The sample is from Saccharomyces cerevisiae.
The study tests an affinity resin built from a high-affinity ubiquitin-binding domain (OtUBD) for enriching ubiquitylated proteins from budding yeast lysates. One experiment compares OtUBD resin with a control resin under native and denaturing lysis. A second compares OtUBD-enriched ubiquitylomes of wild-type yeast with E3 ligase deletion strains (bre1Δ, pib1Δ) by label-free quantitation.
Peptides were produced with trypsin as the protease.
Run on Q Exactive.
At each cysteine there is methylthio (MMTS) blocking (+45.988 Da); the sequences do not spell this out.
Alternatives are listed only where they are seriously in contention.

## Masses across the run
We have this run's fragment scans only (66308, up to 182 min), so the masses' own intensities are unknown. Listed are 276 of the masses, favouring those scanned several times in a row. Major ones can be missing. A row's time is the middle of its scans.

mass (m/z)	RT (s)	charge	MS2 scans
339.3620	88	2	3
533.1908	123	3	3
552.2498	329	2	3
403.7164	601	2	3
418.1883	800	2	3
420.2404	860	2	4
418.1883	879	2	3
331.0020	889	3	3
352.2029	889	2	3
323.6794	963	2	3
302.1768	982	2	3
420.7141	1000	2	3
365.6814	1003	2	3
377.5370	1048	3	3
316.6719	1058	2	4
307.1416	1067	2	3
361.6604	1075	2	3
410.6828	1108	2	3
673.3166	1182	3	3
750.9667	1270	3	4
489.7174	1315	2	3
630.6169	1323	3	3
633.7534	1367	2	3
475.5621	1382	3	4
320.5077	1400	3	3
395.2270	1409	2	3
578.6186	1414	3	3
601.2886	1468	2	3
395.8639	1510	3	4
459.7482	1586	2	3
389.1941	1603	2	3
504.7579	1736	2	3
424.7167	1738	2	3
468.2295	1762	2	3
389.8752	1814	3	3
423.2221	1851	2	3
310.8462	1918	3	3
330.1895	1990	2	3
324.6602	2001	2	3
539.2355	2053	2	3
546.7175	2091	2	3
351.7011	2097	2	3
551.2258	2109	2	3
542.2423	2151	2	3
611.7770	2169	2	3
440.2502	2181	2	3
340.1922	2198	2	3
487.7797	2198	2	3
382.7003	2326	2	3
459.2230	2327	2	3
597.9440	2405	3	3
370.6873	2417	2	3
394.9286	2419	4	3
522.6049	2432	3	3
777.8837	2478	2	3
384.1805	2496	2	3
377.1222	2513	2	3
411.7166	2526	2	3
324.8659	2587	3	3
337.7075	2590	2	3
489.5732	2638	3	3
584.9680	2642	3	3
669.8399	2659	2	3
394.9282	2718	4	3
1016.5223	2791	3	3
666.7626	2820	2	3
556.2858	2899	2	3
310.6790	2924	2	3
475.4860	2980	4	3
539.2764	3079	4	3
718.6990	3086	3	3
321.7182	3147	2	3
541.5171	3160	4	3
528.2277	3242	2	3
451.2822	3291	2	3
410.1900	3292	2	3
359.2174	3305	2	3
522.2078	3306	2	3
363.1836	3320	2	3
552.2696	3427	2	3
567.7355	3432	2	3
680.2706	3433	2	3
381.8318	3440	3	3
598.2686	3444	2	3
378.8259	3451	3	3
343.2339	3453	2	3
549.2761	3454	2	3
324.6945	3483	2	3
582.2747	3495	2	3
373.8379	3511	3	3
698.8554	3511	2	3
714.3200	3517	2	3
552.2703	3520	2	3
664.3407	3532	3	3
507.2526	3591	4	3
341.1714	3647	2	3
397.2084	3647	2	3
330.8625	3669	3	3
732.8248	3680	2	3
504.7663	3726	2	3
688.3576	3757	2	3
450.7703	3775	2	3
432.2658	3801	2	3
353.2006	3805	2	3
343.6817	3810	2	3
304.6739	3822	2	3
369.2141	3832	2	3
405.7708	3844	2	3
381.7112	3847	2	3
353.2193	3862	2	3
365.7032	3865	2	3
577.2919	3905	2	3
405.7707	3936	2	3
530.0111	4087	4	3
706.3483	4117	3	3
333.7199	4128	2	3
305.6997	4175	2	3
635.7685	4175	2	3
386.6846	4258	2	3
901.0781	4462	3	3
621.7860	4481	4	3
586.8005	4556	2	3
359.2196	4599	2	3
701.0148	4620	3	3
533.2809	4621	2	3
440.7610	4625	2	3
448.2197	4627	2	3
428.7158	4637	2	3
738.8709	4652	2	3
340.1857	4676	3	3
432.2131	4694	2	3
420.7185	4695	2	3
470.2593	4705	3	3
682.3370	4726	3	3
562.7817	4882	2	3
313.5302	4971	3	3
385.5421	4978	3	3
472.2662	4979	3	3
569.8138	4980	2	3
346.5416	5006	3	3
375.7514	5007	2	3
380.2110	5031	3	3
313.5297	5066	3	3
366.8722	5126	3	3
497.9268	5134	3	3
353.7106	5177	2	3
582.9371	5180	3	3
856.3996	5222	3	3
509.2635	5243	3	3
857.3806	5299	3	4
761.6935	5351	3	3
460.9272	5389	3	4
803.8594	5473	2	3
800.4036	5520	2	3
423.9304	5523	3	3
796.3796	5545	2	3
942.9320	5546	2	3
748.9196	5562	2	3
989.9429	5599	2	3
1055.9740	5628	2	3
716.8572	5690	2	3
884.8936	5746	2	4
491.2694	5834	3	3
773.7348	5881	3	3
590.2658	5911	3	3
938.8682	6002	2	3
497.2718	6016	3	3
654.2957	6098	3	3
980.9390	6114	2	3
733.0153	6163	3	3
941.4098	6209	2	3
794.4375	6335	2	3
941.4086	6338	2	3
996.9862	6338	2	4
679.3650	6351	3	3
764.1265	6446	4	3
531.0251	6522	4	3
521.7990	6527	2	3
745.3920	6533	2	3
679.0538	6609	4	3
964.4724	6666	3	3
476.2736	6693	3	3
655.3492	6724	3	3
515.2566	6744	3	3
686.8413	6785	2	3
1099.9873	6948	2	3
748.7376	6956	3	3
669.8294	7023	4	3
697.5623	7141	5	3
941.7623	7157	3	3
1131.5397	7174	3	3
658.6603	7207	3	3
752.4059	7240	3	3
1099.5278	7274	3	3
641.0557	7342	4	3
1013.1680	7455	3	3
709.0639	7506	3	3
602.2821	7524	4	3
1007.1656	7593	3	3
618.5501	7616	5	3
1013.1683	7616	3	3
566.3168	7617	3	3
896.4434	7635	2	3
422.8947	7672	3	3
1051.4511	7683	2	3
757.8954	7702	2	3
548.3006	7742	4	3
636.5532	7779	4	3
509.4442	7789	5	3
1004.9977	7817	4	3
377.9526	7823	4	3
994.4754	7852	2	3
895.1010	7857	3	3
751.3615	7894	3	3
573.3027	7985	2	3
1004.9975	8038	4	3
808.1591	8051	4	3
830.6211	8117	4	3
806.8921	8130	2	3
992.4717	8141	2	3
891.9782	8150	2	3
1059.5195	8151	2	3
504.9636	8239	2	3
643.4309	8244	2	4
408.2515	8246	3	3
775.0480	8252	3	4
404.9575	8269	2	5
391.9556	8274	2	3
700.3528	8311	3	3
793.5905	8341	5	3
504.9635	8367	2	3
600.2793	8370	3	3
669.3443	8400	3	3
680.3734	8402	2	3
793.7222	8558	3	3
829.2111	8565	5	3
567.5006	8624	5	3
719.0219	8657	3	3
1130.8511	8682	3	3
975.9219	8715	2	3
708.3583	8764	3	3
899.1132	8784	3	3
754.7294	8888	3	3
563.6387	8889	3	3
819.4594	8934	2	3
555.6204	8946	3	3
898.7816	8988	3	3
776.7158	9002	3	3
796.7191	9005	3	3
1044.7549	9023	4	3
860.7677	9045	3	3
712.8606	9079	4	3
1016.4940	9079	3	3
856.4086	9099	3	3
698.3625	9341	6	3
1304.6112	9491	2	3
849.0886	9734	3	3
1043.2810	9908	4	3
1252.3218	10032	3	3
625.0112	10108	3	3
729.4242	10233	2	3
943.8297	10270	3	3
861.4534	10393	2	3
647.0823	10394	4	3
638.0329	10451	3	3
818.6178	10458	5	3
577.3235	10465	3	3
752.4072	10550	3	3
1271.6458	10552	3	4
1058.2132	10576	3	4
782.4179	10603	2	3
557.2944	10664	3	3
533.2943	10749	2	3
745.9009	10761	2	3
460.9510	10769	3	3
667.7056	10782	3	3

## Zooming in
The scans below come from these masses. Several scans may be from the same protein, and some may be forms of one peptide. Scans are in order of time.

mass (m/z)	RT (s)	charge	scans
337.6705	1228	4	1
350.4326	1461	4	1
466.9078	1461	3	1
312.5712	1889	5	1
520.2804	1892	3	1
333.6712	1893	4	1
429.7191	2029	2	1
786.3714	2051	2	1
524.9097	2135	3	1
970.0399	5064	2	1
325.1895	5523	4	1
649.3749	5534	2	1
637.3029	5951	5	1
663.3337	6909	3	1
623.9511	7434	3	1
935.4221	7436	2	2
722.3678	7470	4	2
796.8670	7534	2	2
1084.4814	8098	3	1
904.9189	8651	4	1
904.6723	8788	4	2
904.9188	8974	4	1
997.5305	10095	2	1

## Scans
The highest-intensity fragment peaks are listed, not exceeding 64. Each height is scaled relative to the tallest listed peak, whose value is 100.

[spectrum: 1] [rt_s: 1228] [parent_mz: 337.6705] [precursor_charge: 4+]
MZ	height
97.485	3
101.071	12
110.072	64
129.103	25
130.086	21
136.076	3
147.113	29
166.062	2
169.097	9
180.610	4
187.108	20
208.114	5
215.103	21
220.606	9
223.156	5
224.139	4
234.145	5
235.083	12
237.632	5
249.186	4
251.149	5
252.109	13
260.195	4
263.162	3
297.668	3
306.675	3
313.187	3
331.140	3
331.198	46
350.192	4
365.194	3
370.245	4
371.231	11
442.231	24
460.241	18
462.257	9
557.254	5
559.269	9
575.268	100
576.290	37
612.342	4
Peak annotations: 147.11 = y1, 260.20 = y2, 263.16 = y4^2, 612.34 = y5, 306.68 = y5^2, 350.19 = y6^2, 252.11 = b2, 365.19 = b3, 129.10 = y1-18, 130.09 = y1-17, 370.25 = y3-18, 371.23 = y3-17, 297.67 = y5-18^2, 235.08 = b2-17, 101.07 = imm Q, 110.07 = imm H
Best candidate: NHLHM(+15.99)SSHQLK - 99%
Source protein: Protein ECM21 (ECM21, P38167)

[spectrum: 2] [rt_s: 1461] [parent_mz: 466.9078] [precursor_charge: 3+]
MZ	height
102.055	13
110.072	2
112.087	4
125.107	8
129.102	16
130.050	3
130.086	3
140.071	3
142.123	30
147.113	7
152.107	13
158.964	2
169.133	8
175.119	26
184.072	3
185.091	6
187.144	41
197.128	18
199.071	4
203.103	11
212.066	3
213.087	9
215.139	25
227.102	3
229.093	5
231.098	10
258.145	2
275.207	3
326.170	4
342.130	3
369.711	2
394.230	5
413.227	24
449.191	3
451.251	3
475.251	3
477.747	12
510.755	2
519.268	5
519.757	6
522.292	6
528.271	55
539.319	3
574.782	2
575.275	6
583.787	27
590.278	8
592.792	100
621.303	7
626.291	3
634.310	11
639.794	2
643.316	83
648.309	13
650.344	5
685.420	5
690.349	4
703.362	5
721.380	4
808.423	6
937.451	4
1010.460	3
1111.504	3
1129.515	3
Peak annotations: 175.12 = y1, 539.32 = y4, 369.71 = y6^2, 413.23 = y7^2, 477.75 = y8^2, 528.27 = y9^2, 592.79 = y10^2, 643.32 = y11^2, 215.14 = b2, 451.25 = y3-17, 522.29 = y4-17, 650.34 = y5-17, 721.38 = y6-17, 808.42 = y7-17, 519.27 = y9-18^2, 519.76 = y9-17^2, 583.79 = y10-18^2, 634.31 = y11-18^2, 197.13 = b2-18, 326.17 = b3-18, 187.14 = a2, 203.10 = internal-TE-28, 213.09 = internal-TE-18, 231.10 = internal-TE, 102.06 = imm E, 110.07 = imm H, 112.09 = imm R-17
Best candidate: LTETESAQAHRR - 99%
Source protein: Protein ECM21 (ECM21, P38167)

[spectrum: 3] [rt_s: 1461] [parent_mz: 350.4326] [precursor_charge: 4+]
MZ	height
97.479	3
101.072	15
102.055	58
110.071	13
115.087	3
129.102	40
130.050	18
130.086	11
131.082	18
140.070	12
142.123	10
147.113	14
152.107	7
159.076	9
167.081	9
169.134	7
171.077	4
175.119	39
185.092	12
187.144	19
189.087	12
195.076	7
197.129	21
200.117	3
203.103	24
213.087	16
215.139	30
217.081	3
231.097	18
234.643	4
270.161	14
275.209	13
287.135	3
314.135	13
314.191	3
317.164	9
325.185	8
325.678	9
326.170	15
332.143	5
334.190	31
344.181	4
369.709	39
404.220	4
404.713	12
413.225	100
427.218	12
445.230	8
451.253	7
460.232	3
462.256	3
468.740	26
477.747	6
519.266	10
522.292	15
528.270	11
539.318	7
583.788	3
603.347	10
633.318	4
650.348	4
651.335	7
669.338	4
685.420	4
The same neutral mass as scan 2, in a different charge state and at about the same time. Recurring here: that scan's b2, y1, y4, y6^2, y7^2, y8^2 and y9^2.
Peak annotations: 175.12 = y1, 234.64 = y3^2, 539.32 = y4, 270.16 = y4^2, 334.19 = y5^2, 369.71 = y6^2, 413.23 = y7^2, 477.75 = y8^2, 528.27 = y9^2, 215.14 = b2, 344.18 = b3, 445.23 = b4, 314.19 = y2-17, 451.25 = y3-17, 522.29 = y4-17, 650.35 = y5-17, 325.68 = y5-17^2, 404.22 = y7-18^2, 404.71 = y7-17^2, 468.74 = y8-18^2, 519.27 = y9-18^2, 583.79 = y10-18^2, 197.13 = b2-18, 326.17 = b3-18, 427.22 = b4-18, 187.14 = a2, 131.08 = internal-SA-28, 159.08 = internal-SA, 189.09 = internal-ES-28, 203.10 = internal-TE-28, 213.09 = internal-TE-18, 217.08 = internal-ES, 231.10 = internal-TE, 287.14 = internal-SAQ, 314.14 = internal-TET-18, 332.14 = internal-TET, 101.07 = imm Q, 102.06 = imm E, 110.07 = imm H
Best candidate: LTETESAQAHRR - 99%
Source protein: Protein ECM21 (ECM21, P38167)

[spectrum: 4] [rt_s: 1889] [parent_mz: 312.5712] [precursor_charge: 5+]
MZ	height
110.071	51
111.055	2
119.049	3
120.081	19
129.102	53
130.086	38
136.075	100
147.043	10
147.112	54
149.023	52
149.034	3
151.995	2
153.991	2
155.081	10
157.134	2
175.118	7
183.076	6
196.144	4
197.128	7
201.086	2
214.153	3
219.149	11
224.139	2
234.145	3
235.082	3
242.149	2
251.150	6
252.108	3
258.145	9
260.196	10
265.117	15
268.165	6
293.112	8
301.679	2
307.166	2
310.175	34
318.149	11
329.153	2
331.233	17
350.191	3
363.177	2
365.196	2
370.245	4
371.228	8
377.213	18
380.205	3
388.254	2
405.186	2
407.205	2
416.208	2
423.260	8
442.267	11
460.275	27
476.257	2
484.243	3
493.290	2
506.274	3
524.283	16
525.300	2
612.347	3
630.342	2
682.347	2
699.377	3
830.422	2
Against scan 1, this peptide measures about 211.17 Da heavier. Shared peaks include scan 1's y1, y2, y5 and y6^2.
Peak annotations: 147.11 = y1, 260.20 = y2, 388.25 = y3, 612.35 = y5, 699.38 = y6, 350.19 = y6^2, 830.42 = y7, 484.24 = y8^2, 129.10 = y1-18, 130.09 = y1-17, 370.25 = y3-18, 371.23 = y3-17, 682.35 = y6-17, 407.21 = y7-17^2, 380.21 = internal-KNH, 493.29 = internal-KNHL, 110.07 = imm H
Best candidate: VKNHLHMSSHQLK - 99%
Source protein: Protein ECM21 (ECM21, P38167)

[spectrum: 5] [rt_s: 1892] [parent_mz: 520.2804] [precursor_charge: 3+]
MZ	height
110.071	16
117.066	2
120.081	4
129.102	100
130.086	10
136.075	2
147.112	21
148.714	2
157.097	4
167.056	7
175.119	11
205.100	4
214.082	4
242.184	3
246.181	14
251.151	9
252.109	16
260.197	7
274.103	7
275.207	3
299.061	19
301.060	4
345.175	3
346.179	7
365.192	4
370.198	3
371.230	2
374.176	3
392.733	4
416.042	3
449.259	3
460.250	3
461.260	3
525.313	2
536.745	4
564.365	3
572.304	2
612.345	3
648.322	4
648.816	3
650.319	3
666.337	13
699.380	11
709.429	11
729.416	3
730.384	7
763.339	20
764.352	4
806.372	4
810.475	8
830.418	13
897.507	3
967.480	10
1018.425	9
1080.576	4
Same neutral mass as scan 4, in a different charge state and at about the same time. Shared peaks include scan 4's y1, y2, y5, y6 and y7.
Peak annotations: 147.11 = y1, 260.20 = y2, 525.31 = y4, 612.35 = y5, 699.38 = y6, 830.42 = y7, 967.48 = y8, 1080.58 = y9, 666.34 = y11^2, 730.38 = y12^2, 729.42 = b6, 650.32 = b11^2, 129.10 = y1-18, 130.09 = y1-17, 242.18 = y2-18, 371.23 = y3-17, 461.26 = b4-18, 365.19 = internal-NHL, 110.07 = imm H
Best candidate: VKNHLHMSSHQLK - 99%
Source protein: Protein ECM21 (ECM21, P38167)

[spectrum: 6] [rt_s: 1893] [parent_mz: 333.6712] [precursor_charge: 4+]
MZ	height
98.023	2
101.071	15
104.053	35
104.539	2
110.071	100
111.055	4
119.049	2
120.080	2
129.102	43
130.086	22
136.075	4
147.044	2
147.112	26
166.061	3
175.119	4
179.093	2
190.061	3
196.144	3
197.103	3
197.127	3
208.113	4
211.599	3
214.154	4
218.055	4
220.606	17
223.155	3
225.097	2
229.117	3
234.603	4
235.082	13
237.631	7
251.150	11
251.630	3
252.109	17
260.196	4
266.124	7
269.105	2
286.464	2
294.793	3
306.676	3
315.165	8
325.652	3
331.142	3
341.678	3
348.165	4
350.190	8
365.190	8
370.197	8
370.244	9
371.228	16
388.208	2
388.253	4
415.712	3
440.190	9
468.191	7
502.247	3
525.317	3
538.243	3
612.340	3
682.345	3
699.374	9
Relative to scan 1, this peptide measures about 16.00 Da lighter. Shared peaks include that scan's b2, b3, y1, y2, y5, y5^2 and y6^2.
Peak annotations: 147.11 = y1, 260.20 = y2, 388.25 = y3, 525.32 = y4, 612.34 = y5, 306.68 = y5^2, 699.37 = y6, 350.19 = y6^2, 415.71 = y7^2, 252.11 = b2, 365.19 = b3, 502.25 = b4, 251.63 = b4^2, 129.10 = y1-18, 130.09 = y1-17, 370.24 = y3-18, 371.23 = y3-17, 682.35 = y6-17, 341.68 = y6-17^2, 235.08 = b2-17, 348.17 = b3-17, 197.10 = internal-SH-28, 223.16 = internal-HL-28, 225.10 = internal-SH, 251.15 = internal-HL, 266.12 = internal-HQ, 269.11 = internal-HM, 388.21 = internal-HLH, 440.19 = internal-SSHQ, 101.07 = imm Q, 104.05 = imm M, 110.07 = imm H
Best candidate: NHLHMSSHQLK - 99%
Source protein: Protein ECM21 (ECM21, P38167)

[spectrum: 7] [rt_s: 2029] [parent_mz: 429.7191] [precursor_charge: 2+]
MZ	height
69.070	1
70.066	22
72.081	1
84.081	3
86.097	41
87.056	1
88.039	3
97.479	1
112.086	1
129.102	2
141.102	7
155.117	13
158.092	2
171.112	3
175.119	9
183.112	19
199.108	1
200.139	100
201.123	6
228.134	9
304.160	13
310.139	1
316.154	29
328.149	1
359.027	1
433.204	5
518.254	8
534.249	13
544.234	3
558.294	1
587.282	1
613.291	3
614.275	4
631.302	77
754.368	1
Peak annotations: 175.12 = y1, 304.16 = y2, 433.20 = y3, 534.25 = y4, 631.30 = y5, 316.15 = y5^2, 228.13 = b2, 158.09 = y1-17, 613.29 = y5-18, 614.28 = y5-17, 87.06 = a1, 200.14 = a2, 171.11 = internal-PT-28, 199.11 = internal-PT, 310.14 = internal-PTE-18, 328.15 = internal-PTE, 70.07 = imm P, 86.10 = imm L/I, 112.09 = imm R-17
Best candidate: NIPTEER - 99%
Source protein: Protein ECM21 (ECM21, P38167)

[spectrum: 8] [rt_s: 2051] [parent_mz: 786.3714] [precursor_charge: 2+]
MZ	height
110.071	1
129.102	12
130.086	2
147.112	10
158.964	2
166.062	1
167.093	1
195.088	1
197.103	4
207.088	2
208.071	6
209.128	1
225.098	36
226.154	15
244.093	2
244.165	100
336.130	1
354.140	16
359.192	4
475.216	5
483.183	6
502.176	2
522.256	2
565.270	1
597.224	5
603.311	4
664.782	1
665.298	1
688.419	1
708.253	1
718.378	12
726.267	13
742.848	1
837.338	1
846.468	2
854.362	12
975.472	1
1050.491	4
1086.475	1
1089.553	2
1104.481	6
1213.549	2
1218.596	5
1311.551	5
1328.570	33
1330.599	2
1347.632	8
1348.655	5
Peak annotations: 147.11 = y1, 244.17 = y2, 359.19 = y3, 522.26 = y4, 718.38 = y6, 846.47 = y7, 1089.55 = y9, 1218.60 = y10, 1347.63 = y11, 742.85 = y12^2, 225.10 = b2, 354.14 = b3, 483.18 = b4, 597.22 = b5, 726.27 = b6, 854.36 = b7, 1050.49 = b9, 1213.55 = b10, 1328.57 = b11, 129.10 = y1-18, 130.09 = y1-17, 226.15 = y2-18, 603.31 = y5-18, 207.09 = b2-18, 336.13 = b3-18, 708.25 = b6-18, 837.34 = b7-17, 1311.55 = b11-17, 197.10 = a2, 244.09 = internal-EN, 475.22 = internal-PVYD, 502.18 = internal-EENE, 110.07 = imm H
Best candidate: SHEENEKPVYDPK - 99%
Source protein: Protein ECM21 (ECM21, P38167)

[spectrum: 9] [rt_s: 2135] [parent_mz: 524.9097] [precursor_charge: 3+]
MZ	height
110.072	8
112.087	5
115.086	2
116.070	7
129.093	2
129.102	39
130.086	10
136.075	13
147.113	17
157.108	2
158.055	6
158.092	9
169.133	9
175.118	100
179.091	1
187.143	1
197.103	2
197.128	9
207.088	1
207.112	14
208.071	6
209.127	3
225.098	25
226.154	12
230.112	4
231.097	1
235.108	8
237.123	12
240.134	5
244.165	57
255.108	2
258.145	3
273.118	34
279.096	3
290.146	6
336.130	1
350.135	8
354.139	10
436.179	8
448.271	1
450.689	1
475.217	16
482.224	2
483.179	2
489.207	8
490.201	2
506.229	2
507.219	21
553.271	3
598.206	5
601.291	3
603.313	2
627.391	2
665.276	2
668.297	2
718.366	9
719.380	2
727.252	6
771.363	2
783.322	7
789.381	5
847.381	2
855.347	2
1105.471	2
Against scan 8, this peptide measures about 0.98 Da heavier. The peaks in common include scan 8's b2, b3, b4, y1, y2 and y6. Moved by the same mass: that scan's b5 to 598.21, b6 to 727.25, b7 to 855.35.
Peak annotations: 147.11 = y1, 244.17 = y2, 718.37 = y6, 225.10 = b2, 354.14 = b3, 483.18 = b4, 598.21 = b5, 727.25 = b6, 855.35 = b7, 665.28 = b11^2, 129.10 = y1-18, 130.09 = y1-17, 226.15 = y2-18, 603.31 = y5-18, 601.29 = y10-18^2, 207.09 = b2-18, 336.13 = b3-18, 197.10 = a2, 475.22 = internal-PVYD, 110.07 = imm H, 136.08 = imm Y
Best candidate: SHEEN(+0.98)EKPVYDPK - 99%
Source protein: Protein ECM21 (ECM21, P38167)

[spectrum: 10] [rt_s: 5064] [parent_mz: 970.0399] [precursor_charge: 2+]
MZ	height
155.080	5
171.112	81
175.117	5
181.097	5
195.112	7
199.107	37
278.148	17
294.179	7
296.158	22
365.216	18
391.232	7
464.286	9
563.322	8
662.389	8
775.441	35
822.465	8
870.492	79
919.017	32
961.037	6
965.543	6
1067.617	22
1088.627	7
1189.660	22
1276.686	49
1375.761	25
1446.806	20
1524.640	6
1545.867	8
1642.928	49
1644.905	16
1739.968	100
Peak annotations: 175.12 = y1, 775.44 = y6, 1088.63 = y9, 1189.66 = y10, 1276.69 = y11, 1375.76 = y12, 1446.81 = y13, 1545.87 = y14, 1642.93 = y15, 1739.97 = y16, 870.49 = y16^2, 919.02 = y17^2, 199.11 = b2, 296.16 = b3, 563.32 = b6, 662.39 = b7, 181.10 = b2-18, 278.15 = b3-18, 171.11 = a2, 961.04 = parent-17^2, 195.11 = internal-PP, 294.18 = internal-PPV, 365.22 = internal-PPVA, 391.23 = internal-PPPV, 464.29 = internal-PPVAV
Best candidate: TPPPVAVSTANKPIYINR isolated at M+1 - 90%
Source protein: Protein ECM21 (ECM21, P38167)

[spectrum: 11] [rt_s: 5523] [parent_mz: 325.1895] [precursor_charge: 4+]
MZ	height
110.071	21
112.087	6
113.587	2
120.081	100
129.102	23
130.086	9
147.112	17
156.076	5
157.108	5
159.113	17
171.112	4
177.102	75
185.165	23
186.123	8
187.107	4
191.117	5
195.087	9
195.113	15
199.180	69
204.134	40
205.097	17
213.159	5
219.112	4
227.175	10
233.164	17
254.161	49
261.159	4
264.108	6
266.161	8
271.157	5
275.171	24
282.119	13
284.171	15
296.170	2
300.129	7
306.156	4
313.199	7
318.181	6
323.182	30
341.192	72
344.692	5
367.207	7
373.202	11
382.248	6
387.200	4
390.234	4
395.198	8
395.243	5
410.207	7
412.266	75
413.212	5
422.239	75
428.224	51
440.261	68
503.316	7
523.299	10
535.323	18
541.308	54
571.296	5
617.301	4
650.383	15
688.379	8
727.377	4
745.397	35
Peak annotations: 147.11 = y1, 284.17 = y2, 428.22 = y4, 541.31 = y5, 271.16 = y5^2, 688.38 = y6, 344.69 = y6^2, 745.40 = y7, 373.20 = y7^2, 254.16 = b2, 341.19 = b3, 440.26 = b4, 129.10 = y1-18, 130.09 = y1-17, 266.16 = y2-18, 523.30 = y5-18, 323.18 = b3-18, 313.20 = a3, 412.27 = a4, 159.11 = internal-SV-28, 171.11 = internal-IG, 177.10 = internal-GF-28, 185.17 = internal-VI-28, 187.11 = internal-SV, 195.09 = internal-GH, 205.10 = internal-GF, 213.16 = internal-VI, 233.16 = internal-FL-28, 261.16 = internal-FL, 264.11 = internal-SGH-18, 282.12 = internal-SGH, 318.18 = internal-IGF, 110.07 = imm H, 112.09 = imm R-17, 120.08 = imm F
Best candidate: RPSVIGFLSGHK - 99%
Source protein: Protein ECM21 (ECM21, P38167)

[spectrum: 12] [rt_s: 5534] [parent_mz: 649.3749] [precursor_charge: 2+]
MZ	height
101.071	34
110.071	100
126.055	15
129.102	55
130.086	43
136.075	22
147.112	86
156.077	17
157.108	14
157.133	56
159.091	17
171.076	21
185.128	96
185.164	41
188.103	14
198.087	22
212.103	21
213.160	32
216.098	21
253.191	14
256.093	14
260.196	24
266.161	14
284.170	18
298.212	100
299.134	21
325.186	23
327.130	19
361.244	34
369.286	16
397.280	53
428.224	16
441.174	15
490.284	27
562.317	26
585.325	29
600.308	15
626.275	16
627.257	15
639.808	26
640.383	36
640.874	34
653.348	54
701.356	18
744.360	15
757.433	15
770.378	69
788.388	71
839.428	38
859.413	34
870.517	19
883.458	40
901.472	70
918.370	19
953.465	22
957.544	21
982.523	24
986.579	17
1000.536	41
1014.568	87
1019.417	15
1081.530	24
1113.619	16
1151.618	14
The same neutral mass as scan 11, at another charge and at about the same time. Shared peaks include scan 11's y1, y2 and y4.
Peak annotations: 147.11 = y1, 284.17 = y2, 428.22 = y4, 757.43 = b7, 870.52 = b8, 957.54 = b9, 1014.57 = b10, 1151.62 = b11, 129.10 = y1-18, 130.09 = y1-17, 266.16 = y2-18, 562.32 = y11-18^2, 986.58 = a10, 110.07 = imm H
Best candidate: RPSVIGFLSGHK - 90%
Source protein: Protein ECM21 (ECM21, P38167)
Probably co-isolated: QSGANWYETIK, charge 2, m/z 648.81; its peaks: 216.10 = b2, 260.20 = y2, 361.24 = y3, 490.28 = y4, 653.35 = y5, 839.43 = y6, 953.47 = y7, 1081.53 = y9

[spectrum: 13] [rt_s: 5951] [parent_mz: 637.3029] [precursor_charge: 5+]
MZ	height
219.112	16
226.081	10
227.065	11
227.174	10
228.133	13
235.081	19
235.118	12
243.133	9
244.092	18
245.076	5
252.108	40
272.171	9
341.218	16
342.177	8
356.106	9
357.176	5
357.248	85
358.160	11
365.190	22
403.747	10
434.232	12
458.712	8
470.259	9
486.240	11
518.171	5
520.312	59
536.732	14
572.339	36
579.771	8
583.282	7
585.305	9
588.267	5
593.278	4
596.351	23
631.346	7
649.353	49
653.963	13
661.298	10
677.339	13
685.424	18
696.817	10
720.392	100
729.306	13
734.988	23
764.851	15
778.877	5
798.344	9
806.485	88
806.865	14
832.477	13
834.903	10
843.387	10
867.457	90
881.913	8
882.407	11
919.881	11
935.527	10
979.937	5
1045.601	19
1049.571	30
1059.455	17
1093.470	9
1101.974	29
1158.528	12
Peak annotations: 357.25 = y3, 520.31 = y4, 649.35 = y5, 720.39 = y6, 867.46 = y7, 434.23 = y7^2, 677.34 = y11^2, 252.11 = b2, 365.19 = b3, 536.73 = b9^2, 358.16 = b9^3, 593.28 = b10^2, 778.88 = b13^2, 843.39 = b14^2, 979.94 = b17^2, 1101.97 = b19^2, 734.99 = b19^3, 1158.53 = b20^2, 631.35 = y5-18, 235.08 = b2-17, 1093.47 = b19-17^2, 219.11 = internal-FA, 226.08 = internal-NE-18, 227.07 = internal-ED-18, 244.09 = internal-NE, 245.08 = internal-ED
Best candidate: NHLHMSSHQLKNEESGEEDIFAEYPIK - 99%
Source protein: Protein ECM21 (ECM21, P38167)

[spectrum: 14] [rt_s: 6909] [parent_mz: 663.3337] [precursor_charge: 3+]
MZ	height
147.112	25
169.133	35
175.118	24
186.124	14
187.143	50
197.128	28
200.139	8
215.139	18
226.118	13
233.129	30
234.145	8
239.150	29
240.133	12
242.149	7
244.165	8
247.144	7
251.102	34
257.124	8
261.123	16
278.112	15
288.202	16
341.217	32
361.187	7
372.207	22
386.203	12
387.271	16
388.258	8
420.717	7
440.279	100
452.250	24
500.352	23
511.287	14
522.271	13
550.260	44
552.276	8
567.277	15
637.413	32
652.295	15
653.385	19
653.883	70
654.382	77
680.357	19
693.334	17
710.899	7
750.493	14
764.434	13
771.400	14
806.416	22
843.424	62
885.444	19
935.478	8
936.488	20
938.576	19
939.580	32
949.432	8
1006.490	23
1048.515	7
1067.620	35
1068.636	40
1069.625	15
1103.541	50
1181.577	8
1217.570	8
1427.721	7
Peak annotations: 147.11 = y1, 234.15 = y2, 452.25 = y4, 567.28 = y5, 680.36 = y6, 843.42 = y7, 1006.49 = y8, 1103.54 = y9, 552.28 = y9^2, 1217.57 = y10, 197.13 = b2, 511.29 = b5, 771.40 = b7, 386.20 = b7^2, 885.44 = b8, 247.14 = b5-18^2, 169.13 = a2, 652.30 = internal-PYYLD
Best candidate: PVAKDPYNPYYLDFASK - 99%
Source protein: Protein ECM21 (ECM21, P38167)

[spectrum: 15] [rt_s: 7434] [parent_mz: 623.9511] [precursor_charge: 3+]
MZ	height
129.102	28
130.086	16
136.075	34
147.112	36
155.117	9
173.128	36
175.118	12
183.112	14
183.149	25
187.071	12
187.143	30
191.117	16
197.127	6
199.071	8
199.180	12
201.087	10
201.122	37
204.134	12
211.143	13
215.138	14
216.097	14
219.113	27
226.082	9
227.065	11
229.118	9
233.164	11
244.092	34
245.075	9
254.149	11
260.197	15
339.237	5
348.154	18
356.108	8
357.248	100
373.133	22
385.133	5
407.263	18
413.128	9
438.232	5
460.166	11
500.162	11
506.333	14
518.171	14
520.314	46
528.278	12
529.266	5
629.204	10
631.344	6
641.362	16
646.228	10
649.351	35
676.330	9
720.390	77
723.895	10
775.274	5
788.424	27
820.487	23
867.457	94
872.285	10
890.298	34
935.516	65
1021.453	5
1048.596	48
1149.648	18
Compared with scan 13, the neutral mass is about 1312.65 Da lighter. Recurring here: scan 13's y3, y4, y5, y6 and y7.
Peak annotations: 147.11 = y1, 260.20 = y2, 357.25 = y3, 520.31 = y4, 649.35 = y5, 720.39 = y6, 867.46 = y7, 244.09 = b2, 373.13 = b3, 460.17 = b4, 646.23 = b6, 775.27 = b7, 890.30 = b8, 129.10 = y1-18, 130.09 = y1-17, 339.24 = y3-18, 631.34 = y5-18, 226.08 = b2-18, 227.07 = b2-17, 356.11 = b3-17, 500.16 = b5-17, 629.20 = b6-17, 872.29 = b8-18, 216.10 = a2, 183.15 = internal-PI-28, 187.07 = internal-GE, 191.12 = internal-FA-28, 201.09 = internal-AE, 201.12 = internal-DI-28, 211.14 = internal-PI, 219.11 = internal-FA, 229.12 = internal-DI, 245.08 = internal-ED, 348.15 = internal-FAE, 136.08 = imm Y
Best candidate: NEESGEEDIFAEYPIK - 99%
Source protein: Protein ECM21 (ECM21, P38167)

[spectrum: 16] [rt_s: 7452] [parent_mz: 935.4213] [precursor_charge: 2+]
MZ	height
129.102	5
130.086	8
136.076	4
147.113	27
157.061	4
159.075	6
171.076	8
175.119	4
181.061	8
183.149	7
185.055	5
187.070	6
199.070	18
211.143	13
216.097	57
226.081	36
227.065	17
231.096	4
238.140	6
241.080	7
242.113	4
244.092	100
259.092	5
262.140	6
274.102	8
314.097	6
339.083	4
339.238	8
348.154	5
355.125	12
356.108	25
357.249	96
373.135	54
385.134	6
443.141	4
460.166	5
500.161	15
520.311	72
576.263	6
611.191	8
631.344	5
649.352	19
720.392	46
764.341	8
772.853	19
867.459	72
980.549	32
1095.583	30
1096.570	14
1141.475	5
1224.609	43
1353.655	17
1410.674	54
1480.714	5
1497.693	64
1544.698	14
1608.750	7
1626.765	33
The same neutral mass as scan 15, at another charge and at about the same time. Shared peaks include that scan's b3, b4, y1, y3, y4, y5, y6 and y7.
Peak annotations: 147.11 = y1, 357.25 = y3, 520.31 = y4, 649.35 = y5, 720.39 = y6, 867.46 = y7, 980.55 = y8, 1095.58 = y9, 1224.61 = y10, 1353.66 = y11, 1410.67 = y12, 1497.69 = y13, 1626.77 = y14, 244.09 = b2, 373.14 = b3, 460.17 = b4, 129.10 = y1-18, 130.09 = y1-17, 339.24 = y3-18, 631.34 = y5-18, 1608.75 = y14-18, 226.08 = b2-18, 227.07 = b2-17, 355.13 = b3-18, 356.11 = b3-17, 443.14 = b4-17, 500.16 = b5-17, 216.10 = a2, 159.08 = internal-GE-28, 183.15 = internal-PI-28, 187.07 = internal-GE, 211.14 = internal-PI, 231.10 = internal-EE-28, 241.08 = internal-EE-18, 259.09 = internal-EE, 274.10 = internal-ESG, 348.15 = internal-FAE, 136.08 = imm Y
Best candidate: NEESGEEDIFAEYPIK - 99%
Source protein: Protein ECM21 (ECM21, P38167)

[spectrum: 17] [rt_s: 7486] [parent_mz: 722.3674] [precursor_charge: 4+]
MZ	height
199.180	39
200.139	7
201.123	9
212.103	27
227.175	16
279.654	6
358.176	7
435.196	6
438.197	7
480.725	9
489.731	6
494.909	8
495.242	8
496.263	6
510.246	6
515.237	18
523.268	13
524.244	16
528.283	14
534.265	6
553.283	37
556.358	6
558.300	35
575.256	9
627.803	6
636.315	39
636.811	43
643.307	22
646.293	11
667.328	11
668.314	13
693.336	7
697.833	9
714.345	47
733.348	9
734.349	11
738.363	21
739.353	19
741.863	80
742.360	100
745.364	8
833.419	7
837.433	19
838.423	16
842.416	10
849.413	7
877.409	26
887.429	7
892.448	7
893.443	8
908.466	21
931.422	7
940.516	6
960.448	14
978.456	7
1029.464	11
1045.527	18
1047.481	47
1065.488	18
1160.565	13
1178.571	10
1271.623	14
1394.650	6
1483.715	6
Peak annotations: 496.26 = y4, 553.28 = y5, 667.33 = y6, 738.36 = y7, 837.43 = y8, 908.47 = y9, 1045.53 = y10, 523.27 = y10^2, 1271.62 = y12, 636.32 = y12^2, 693.34 = y13^2, 741.86 = y14^2, 494.91 = y14^3, 892.45 = y17^2, 887.43 = y25^3, 227.18 = b2, 940.52 = b9, 627.80 = y12-17^2, 733.35 = y14-17^2, 199.18 = a2, 358.18 = internal-PPY, 435.20 = internal-PEHA, 438.20 = internal-PNPE, 528.28 = internal-PPYGI, 534.27 = internal-PEHAV, 575.26 = internal-PNPEH, 643.31 = internal-PPYGID, 646.29 = internal-PNPEHA, 495.24 = y14^3 iso1, 636.81 = y12^2 iso1, 742.36 = y14^2 iso1
Best candidate: IIPPYGIDAYTSIPNPEHAVANGPSHR - 99%
Source protein: Protein ECM21 (ECM21, P38167)

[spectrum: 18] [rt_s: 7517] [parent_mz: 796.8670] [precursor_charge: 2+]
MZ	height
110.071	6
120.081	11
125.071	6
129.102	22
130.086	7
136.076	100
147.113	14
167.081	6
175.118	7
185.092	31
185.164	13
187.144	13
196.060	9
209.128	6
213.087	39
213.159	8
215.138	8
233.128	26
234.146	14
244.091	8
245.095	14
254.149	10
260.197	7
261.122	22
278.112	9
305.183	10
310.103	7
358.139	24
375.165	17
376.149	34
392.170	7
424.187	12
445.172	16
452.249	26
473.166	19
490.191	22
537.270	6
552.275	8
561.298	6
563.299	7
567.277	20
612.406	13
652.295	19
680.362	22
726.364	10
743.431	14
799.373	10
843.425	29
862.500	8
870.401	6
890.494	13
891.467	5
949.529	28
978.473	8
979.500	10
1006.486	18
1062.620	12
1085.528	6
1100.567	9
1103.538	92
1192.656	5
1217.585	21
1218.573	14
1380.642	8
Relative to scan 14, this peptide measures about 395.26 Da lighter. Recurring here: that scan's y4, y5, y6, y7, y8, y9, y9^2 and y10. Shifted by that mass: scan 14's b7 to 376.15 (b3 here), b8 to 490.19 (b4 here).
Peak annotations: 147.11 = y1, 234.15 = y2, 305.18 = y3, 452.25 = y4, 567.28 = y5, 680.36 = y6, 843.43 = y7, 1006.49 = y8, 1103.54 = y9, 552.28 = y9^2, 1217.59 = y10, 1380.64 = y11, 213.09 = b2, 376.15 = b3, 490.19 = b4, 129.10 = y1-18, 130.09 = y1-17, 1085.53 = y9-18, 358.14 = b3-18, 473.17 = b4-17, 185.09 = a2, 233.13 = internal-PY-28, 261.12 = internal-PY, 278.11 = internal-YN, 375.17 = internal-PYN, 424.19 = internal-PYY, 537.27 = internal-PYYL, 652.30 = internal-PYYLD, 120.08 = imm F, 136.08 = imm Y
Best candidate: DPYNPYYLDFASK - 99%
Source protein: Protein ECM21 (ECM21, P38167)

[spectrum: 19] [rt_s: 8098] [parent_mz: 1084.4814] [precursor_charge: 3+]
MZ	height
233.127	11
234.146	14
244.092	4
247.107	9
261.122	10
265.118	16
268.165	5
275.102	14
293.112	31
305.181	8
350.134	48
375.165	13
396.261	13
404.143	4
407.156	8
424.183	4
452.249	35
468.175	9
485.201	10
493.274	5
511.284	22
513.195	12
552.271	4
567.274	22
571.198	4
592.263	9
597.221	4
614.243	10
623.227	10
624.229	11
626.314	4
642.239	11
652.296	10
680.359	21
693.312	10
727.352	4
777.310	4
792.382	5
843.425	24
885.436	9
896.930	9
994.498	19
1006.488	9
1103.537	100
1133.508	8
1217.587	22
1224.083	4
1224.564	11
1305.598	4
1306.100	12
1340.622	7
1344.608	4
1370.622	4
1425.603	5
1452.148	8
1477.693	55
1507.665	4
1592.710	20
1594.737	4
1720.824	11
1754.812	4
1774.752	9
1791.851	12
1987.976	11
Relative to scan 14, the neutral mass is about 1263.44 Da heavier. Recurring here: that scan's y4, y5, y6, y7, y8, y9, y9^2 and y10. Moved by the same mass: scan 14's b5 to 1774.75 (b15 here).
Peak annotations: 234.15 = y2, 305.18 = y3, 452.25 = y4, 567.27 = y5, 680.36 = y6, 843.43 = y7, 1006.49 = y8, 1103.54 = y9, 552.27 = y9^2, 1217.59 = y10, 1477.69 = y12, 1592.71 = y13, 1720.82 = y14, 1791.85 = y15, 1987.98 = y17, 994.50 = y17^2, 1224.08 = y21^2, 1305.60 = y22^2, 350.13 = b3, 513.20 = b4, 642.24 = b5, 1774.75 = b15, 1507.67 = y25-17^2, 624.23 = b5-18, 485.20 = a4, 614.24 = a5, 233.13 = internal-PY-28, 244.09 = internal-DQ, 261.12 = internal-PY, 265.12 = internal-YE-28, 268.17 = internal-PVA, 275.10 = internal-YE-18, 293.11 = internal-YE, 375.17 = internal-PYN, 396.26 = internal-PVAK, 407.16 = internal-YDQ, 424.18 = internal-PYY, 511.28 = internal-PVAKD, 571.20 = internal-YEYD, 652.30 = internal-PYYLD, 1306.10 = y22^2 iso1
Best candidate: GYEYEYDQTDPVAKDPYNPYYLDFASK - 99%
Source protein: Protein ECM21 (ECM21, P38167)

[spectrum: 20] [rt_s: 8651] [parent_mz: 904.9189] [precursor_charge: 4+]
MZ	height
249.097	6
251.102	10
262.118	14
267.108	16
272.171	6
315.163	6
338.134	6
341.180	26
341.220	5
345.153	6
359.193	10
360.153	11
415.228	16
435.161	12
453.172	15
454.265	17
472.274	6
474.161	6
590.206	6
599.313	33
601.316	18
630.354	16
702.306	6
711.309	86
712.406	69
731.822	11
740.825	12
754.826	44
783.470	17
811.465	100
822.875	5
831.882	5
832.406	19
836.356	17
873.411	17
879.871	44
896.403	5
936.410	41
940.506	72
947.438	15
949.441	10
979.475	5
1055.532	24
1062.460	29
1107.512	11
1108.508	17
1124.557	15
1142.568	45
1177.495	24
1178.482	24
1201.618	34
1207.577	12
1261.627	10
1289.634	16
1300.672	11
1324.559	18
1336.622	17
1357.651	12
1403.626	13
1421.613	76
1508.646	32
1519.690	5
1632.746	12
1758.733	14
Peak annotations: 415.23 = y4, 630.35 = y6, 832.41 = y8, 947.44 = y9, 1062.46 = y10, 1177.50 = y11, 1324.56 = y12, 1421.61 = y13, 711.31 = y13^2, 1508.65 = y14, 754.83 = y14^2, 836.36 = y15^2, 1758.73 = y16, 879.87 = y16^2, 936.41 = y17^2, 599.31 = b5, 811.47 = b7, 940.51 = b8, 1055.53 = b9, 1142.57 = b10, 1289.63 = b11, 1632.75 = b14, 873.41 = b15^2, 341.18 = y3-17, 702.31 = y13-18^2, 1124.56 = b10-18, 783.47 = a7, 251.10 = internal-SY, 262.12 = internal-FN, 338.13 = internal-SYS, 360.15 = internal-PFD, 590.21 = internal-PFDDD
Best candidate: ALREEIVEN(+0.98)SFNDNLLSYSPFDDDSDSKGNPK - 99%
Source protein: Protein ECM21 (ECM21, P38167)

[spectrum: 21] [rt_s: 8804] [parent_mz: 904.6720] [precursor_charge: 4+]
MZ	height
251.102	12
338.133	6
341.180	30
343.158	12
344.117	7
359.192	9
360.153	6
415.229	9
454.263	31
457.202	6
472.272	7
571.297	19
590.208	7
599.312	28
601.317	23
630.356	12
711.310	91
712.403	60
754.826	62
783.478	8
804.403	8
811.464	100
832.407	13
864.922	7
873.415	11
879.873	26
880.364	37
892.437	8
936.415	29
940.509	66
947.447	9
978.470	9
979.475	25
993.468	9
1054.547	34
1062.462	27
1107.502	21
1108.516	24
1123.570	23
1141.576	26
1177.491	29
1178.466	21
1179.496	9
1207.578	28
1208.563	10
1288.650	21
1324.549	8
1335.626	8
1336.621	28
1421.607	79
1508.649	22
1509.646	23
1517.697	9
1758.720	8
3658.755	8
Relative to scan 20, this peptide measures about 0.99 Da lighter. The peaks in common include scan 20's y12, y13, y13^2, y14, y14^2, y16, y16^2 and y17^2. Moved by the same mass: scan 20's b9 to 1054.55, b10 to 1141.58, b11 to 1288.65.
Peak annotations: 415.23 = y4, 630.36 = y6, 832.41 = y8, 947.45 = y9, 1062.46 = y10, 1177.49 = y11, 1324.55 = y12, 1421.61 = y13, 711.31 = y13^2, 1508.65 = y14, 754.83 = y14^2, 1758.72 = y16, 879.87 = y16^2, 936.42 = y17^2, 1107.50 = y20^2, 599.31 = b5, 712.40 = b6, 811.46 = b7, 940.51 = b8, 1054.55 = b9, 1141.58 = b10, 571.30 = b10^2, 1288.65 = b11, 1517.70 = b13, 341.18 = y3-17, 1123.57 = b10-18, 251.10 = internal-SY, 338.13 = internal-SYS, 343.16 = internal-VEN, 344.12 = internal-NDN, 360.15 = internal-PFD, 457.20 = internal-NDNL, 590.21 = internal-PFDDD, 1509.65 = y14 iso1
Best candidate: ALREEIVENSFNDNLLSYSPFDDDSDSKGNPK - 99%
Source protein: Protein ECM21 (ECM21, P38167)

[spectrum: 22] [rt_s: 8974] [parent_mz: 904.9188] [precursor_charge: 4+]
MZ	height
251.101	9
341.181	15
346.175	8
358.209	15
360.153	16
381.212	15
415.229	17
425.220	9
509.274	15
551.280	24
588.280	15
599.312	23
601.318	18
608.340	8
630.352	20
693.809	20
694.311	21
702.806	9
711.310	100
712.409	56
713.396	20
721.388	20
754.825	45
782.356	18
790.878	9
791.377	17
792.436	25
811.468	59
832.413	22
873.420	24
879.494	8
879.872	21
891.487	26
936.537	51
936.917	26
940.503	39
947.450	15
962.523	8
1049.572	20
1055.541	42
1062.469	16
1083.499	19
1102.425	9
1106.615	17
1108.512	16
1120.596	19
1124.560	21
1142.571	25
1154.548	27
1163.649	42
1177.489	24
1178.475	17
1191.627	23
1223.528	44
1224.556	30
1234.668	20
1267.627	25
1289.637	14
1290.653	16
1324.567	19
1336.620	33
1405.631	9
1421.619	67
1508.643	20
Same precursor as scan 20, but 5 min later. Shared peaks include scan 20's y10, y11, y12, y13, y13^2, y14, y14^2 and y16^2.
Peak annotations: 358.21 = y3, 415.23 = y4, 630.35 = y6, 832.41 = y8, 947.45 = y9, 1062.47 = y10, 1177.49 = y11, 1324.57 = y12, 1421.62 = y13, 711.31 = y13^2, 1508.64 = y14, 754.83 = y14^2, 879.87 = y16^2, 599.31 = b5, 712.41 = b6, 811.47 = b7, 940.50 = b8, 1055.54 = b9, 1142.57 = b10, 1289.64 = b11, 873.42 = b15^2, 341.18 = y3-17, 702.81 = y13-17^2, 1124.56 = b10-18, 251.10 = internal-SY, 360.15 = internal-PFD
Best candidate: ALREEIVEN(+0.98)SFNDNLLSYSPFDDDSDSKGNPK - 99%
Source protein: Protein ECM21 (ECM21, P38167)

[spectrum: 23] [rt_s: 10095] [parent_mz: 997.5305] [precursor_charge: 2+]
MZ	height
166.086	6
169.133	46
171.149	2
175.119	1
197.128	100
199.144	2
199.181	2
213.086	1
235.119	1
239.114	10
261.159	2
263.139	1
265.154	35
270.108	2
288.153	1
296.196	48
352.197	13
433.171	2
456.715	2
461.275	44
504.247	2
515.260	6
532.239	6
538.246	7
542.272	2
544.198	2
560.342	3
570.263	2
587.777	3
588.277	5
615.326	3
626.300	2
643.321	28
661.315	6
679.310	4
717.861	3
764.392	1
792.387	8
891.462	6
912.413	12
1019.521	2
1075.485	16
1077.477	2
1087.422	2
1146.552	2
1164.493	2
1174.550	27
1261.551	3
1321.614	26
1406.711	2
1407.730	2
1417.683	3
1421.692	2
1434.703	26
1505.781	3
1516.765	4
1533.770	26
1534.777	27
Peak annotations: 166.09 = y1, 265.15 = y2, 461.28 = y4, 560.34 = y5, 239.11 = b2, 352.20 = b3, 515.26 = b4, 643.32 = b5, 912.41 = b8, 456.72 = b8^2, 1075.49 = b9, 538.25 = b9^2, 1174.55 = b10, 587.78 = b10^2, 1321.61 = b11, 661.32 = b11^2, 1434.70 = b12, 717.86 = b12^2, 1533.77 = b13, 626.30 = b5-17, 1417.68 = b12-17, 615.33 = a5, 1146.55 = a10, 1406.71 = a12, 1505.78 = a13, 169.13 = internal-VP-28, 171.15 = internal-VV-28, 197.13 = internal-VP, 199.14 = internal-VV, 261.16 = internal-FL, 263.14 = internal-YV, 270.11 = internal-PGD, 296.20 = internal-VPV, 433.17 = internal-PGDY, 532.24 = internal-PGDYV, 542.27 = internal-HLYQ, 679.31 = internal-PGDYVF, 1534.78 = b13 iso1
Best candidate: THLYQPGDYVFLVPVVF - 90%
Source protein: Protein ECM21 (ECM21, P38167)

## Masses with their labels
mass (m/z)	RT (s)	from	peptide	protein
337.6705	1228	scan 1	NHLHM(+15.99)SSHQLK	ECM21
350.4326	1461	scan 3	LTETESAQAHRR	ECM21
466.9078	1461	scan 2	LTETESAQAHRR	ECM21
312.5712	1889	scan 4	VKNHLHMSSHQLK	ECM21
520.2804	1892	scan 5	VKNHLHMSSHQLK	ECM21
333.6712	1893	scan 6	NHLHMSSHQLK	ECM21
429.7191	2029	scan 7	NIPTEER	ECM21
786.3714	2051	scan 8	SHEENEKPVYDPK	ECM21
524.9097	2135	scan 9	SHEEN(+0.98)EKPVYDPK	ECM21
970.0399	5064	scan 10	TPPPVAVSTANKPIYINR isolated at M+1	ECM21
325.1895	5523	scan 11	RPSVIGFLSGHK	ECM21
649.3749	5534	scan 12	RPSVIGFLSGHK	ECM21
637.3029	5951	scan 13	NHLHMSSHQLKNEESGEEDIFAEYPIK	ECM21
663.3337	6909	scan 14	PVAKDPYNPYYLDFASK	ECM21
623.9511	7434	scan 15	NEESGEEDIFAEYPIK	ECM21
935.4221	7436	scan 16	NEESGEEDIFAEYPIK	ECM21
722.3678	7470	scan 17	IIPPYGIDAYTSIPNPEHAVANGPSHR	ECM21
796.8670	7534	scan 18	DPYNPYYLDFASK	ECM21
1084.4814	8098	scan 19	GYEYEYDQTDPVAKDPYNPYYLDFASK	ECM21
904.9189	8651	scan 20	ALREEIVEN(+0.98)SFNDNLLSYSPFDDDSDSKGNPK	ECM21
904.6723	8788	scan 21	ALREEIVENSFNDNLLSYSPFDDDSDSKGNPK	ECM21
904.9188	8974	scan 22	ALREEIVEN(+0.98)SFNDNLLSYSPFDDDSDSKGNPK	ECM21
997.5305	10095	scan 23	THLYQPGDYVFLVPVVF	ECM21

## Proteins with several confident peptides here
- Scans 1, 2, 3, 4, 5, 6, 7, 8, 9, 10, 11, 12, 13, 14, 15, 16, 17, 18, 19, 20, 21, 22 and 23: 15 peptides of Protein ECM21 (ECM21, P38167). These scans cover residues 411-417, 438-454, 514-525, 534-562, 566-583, 638-664, 685-716, 746-784 and 788-800 of its 1117 residues.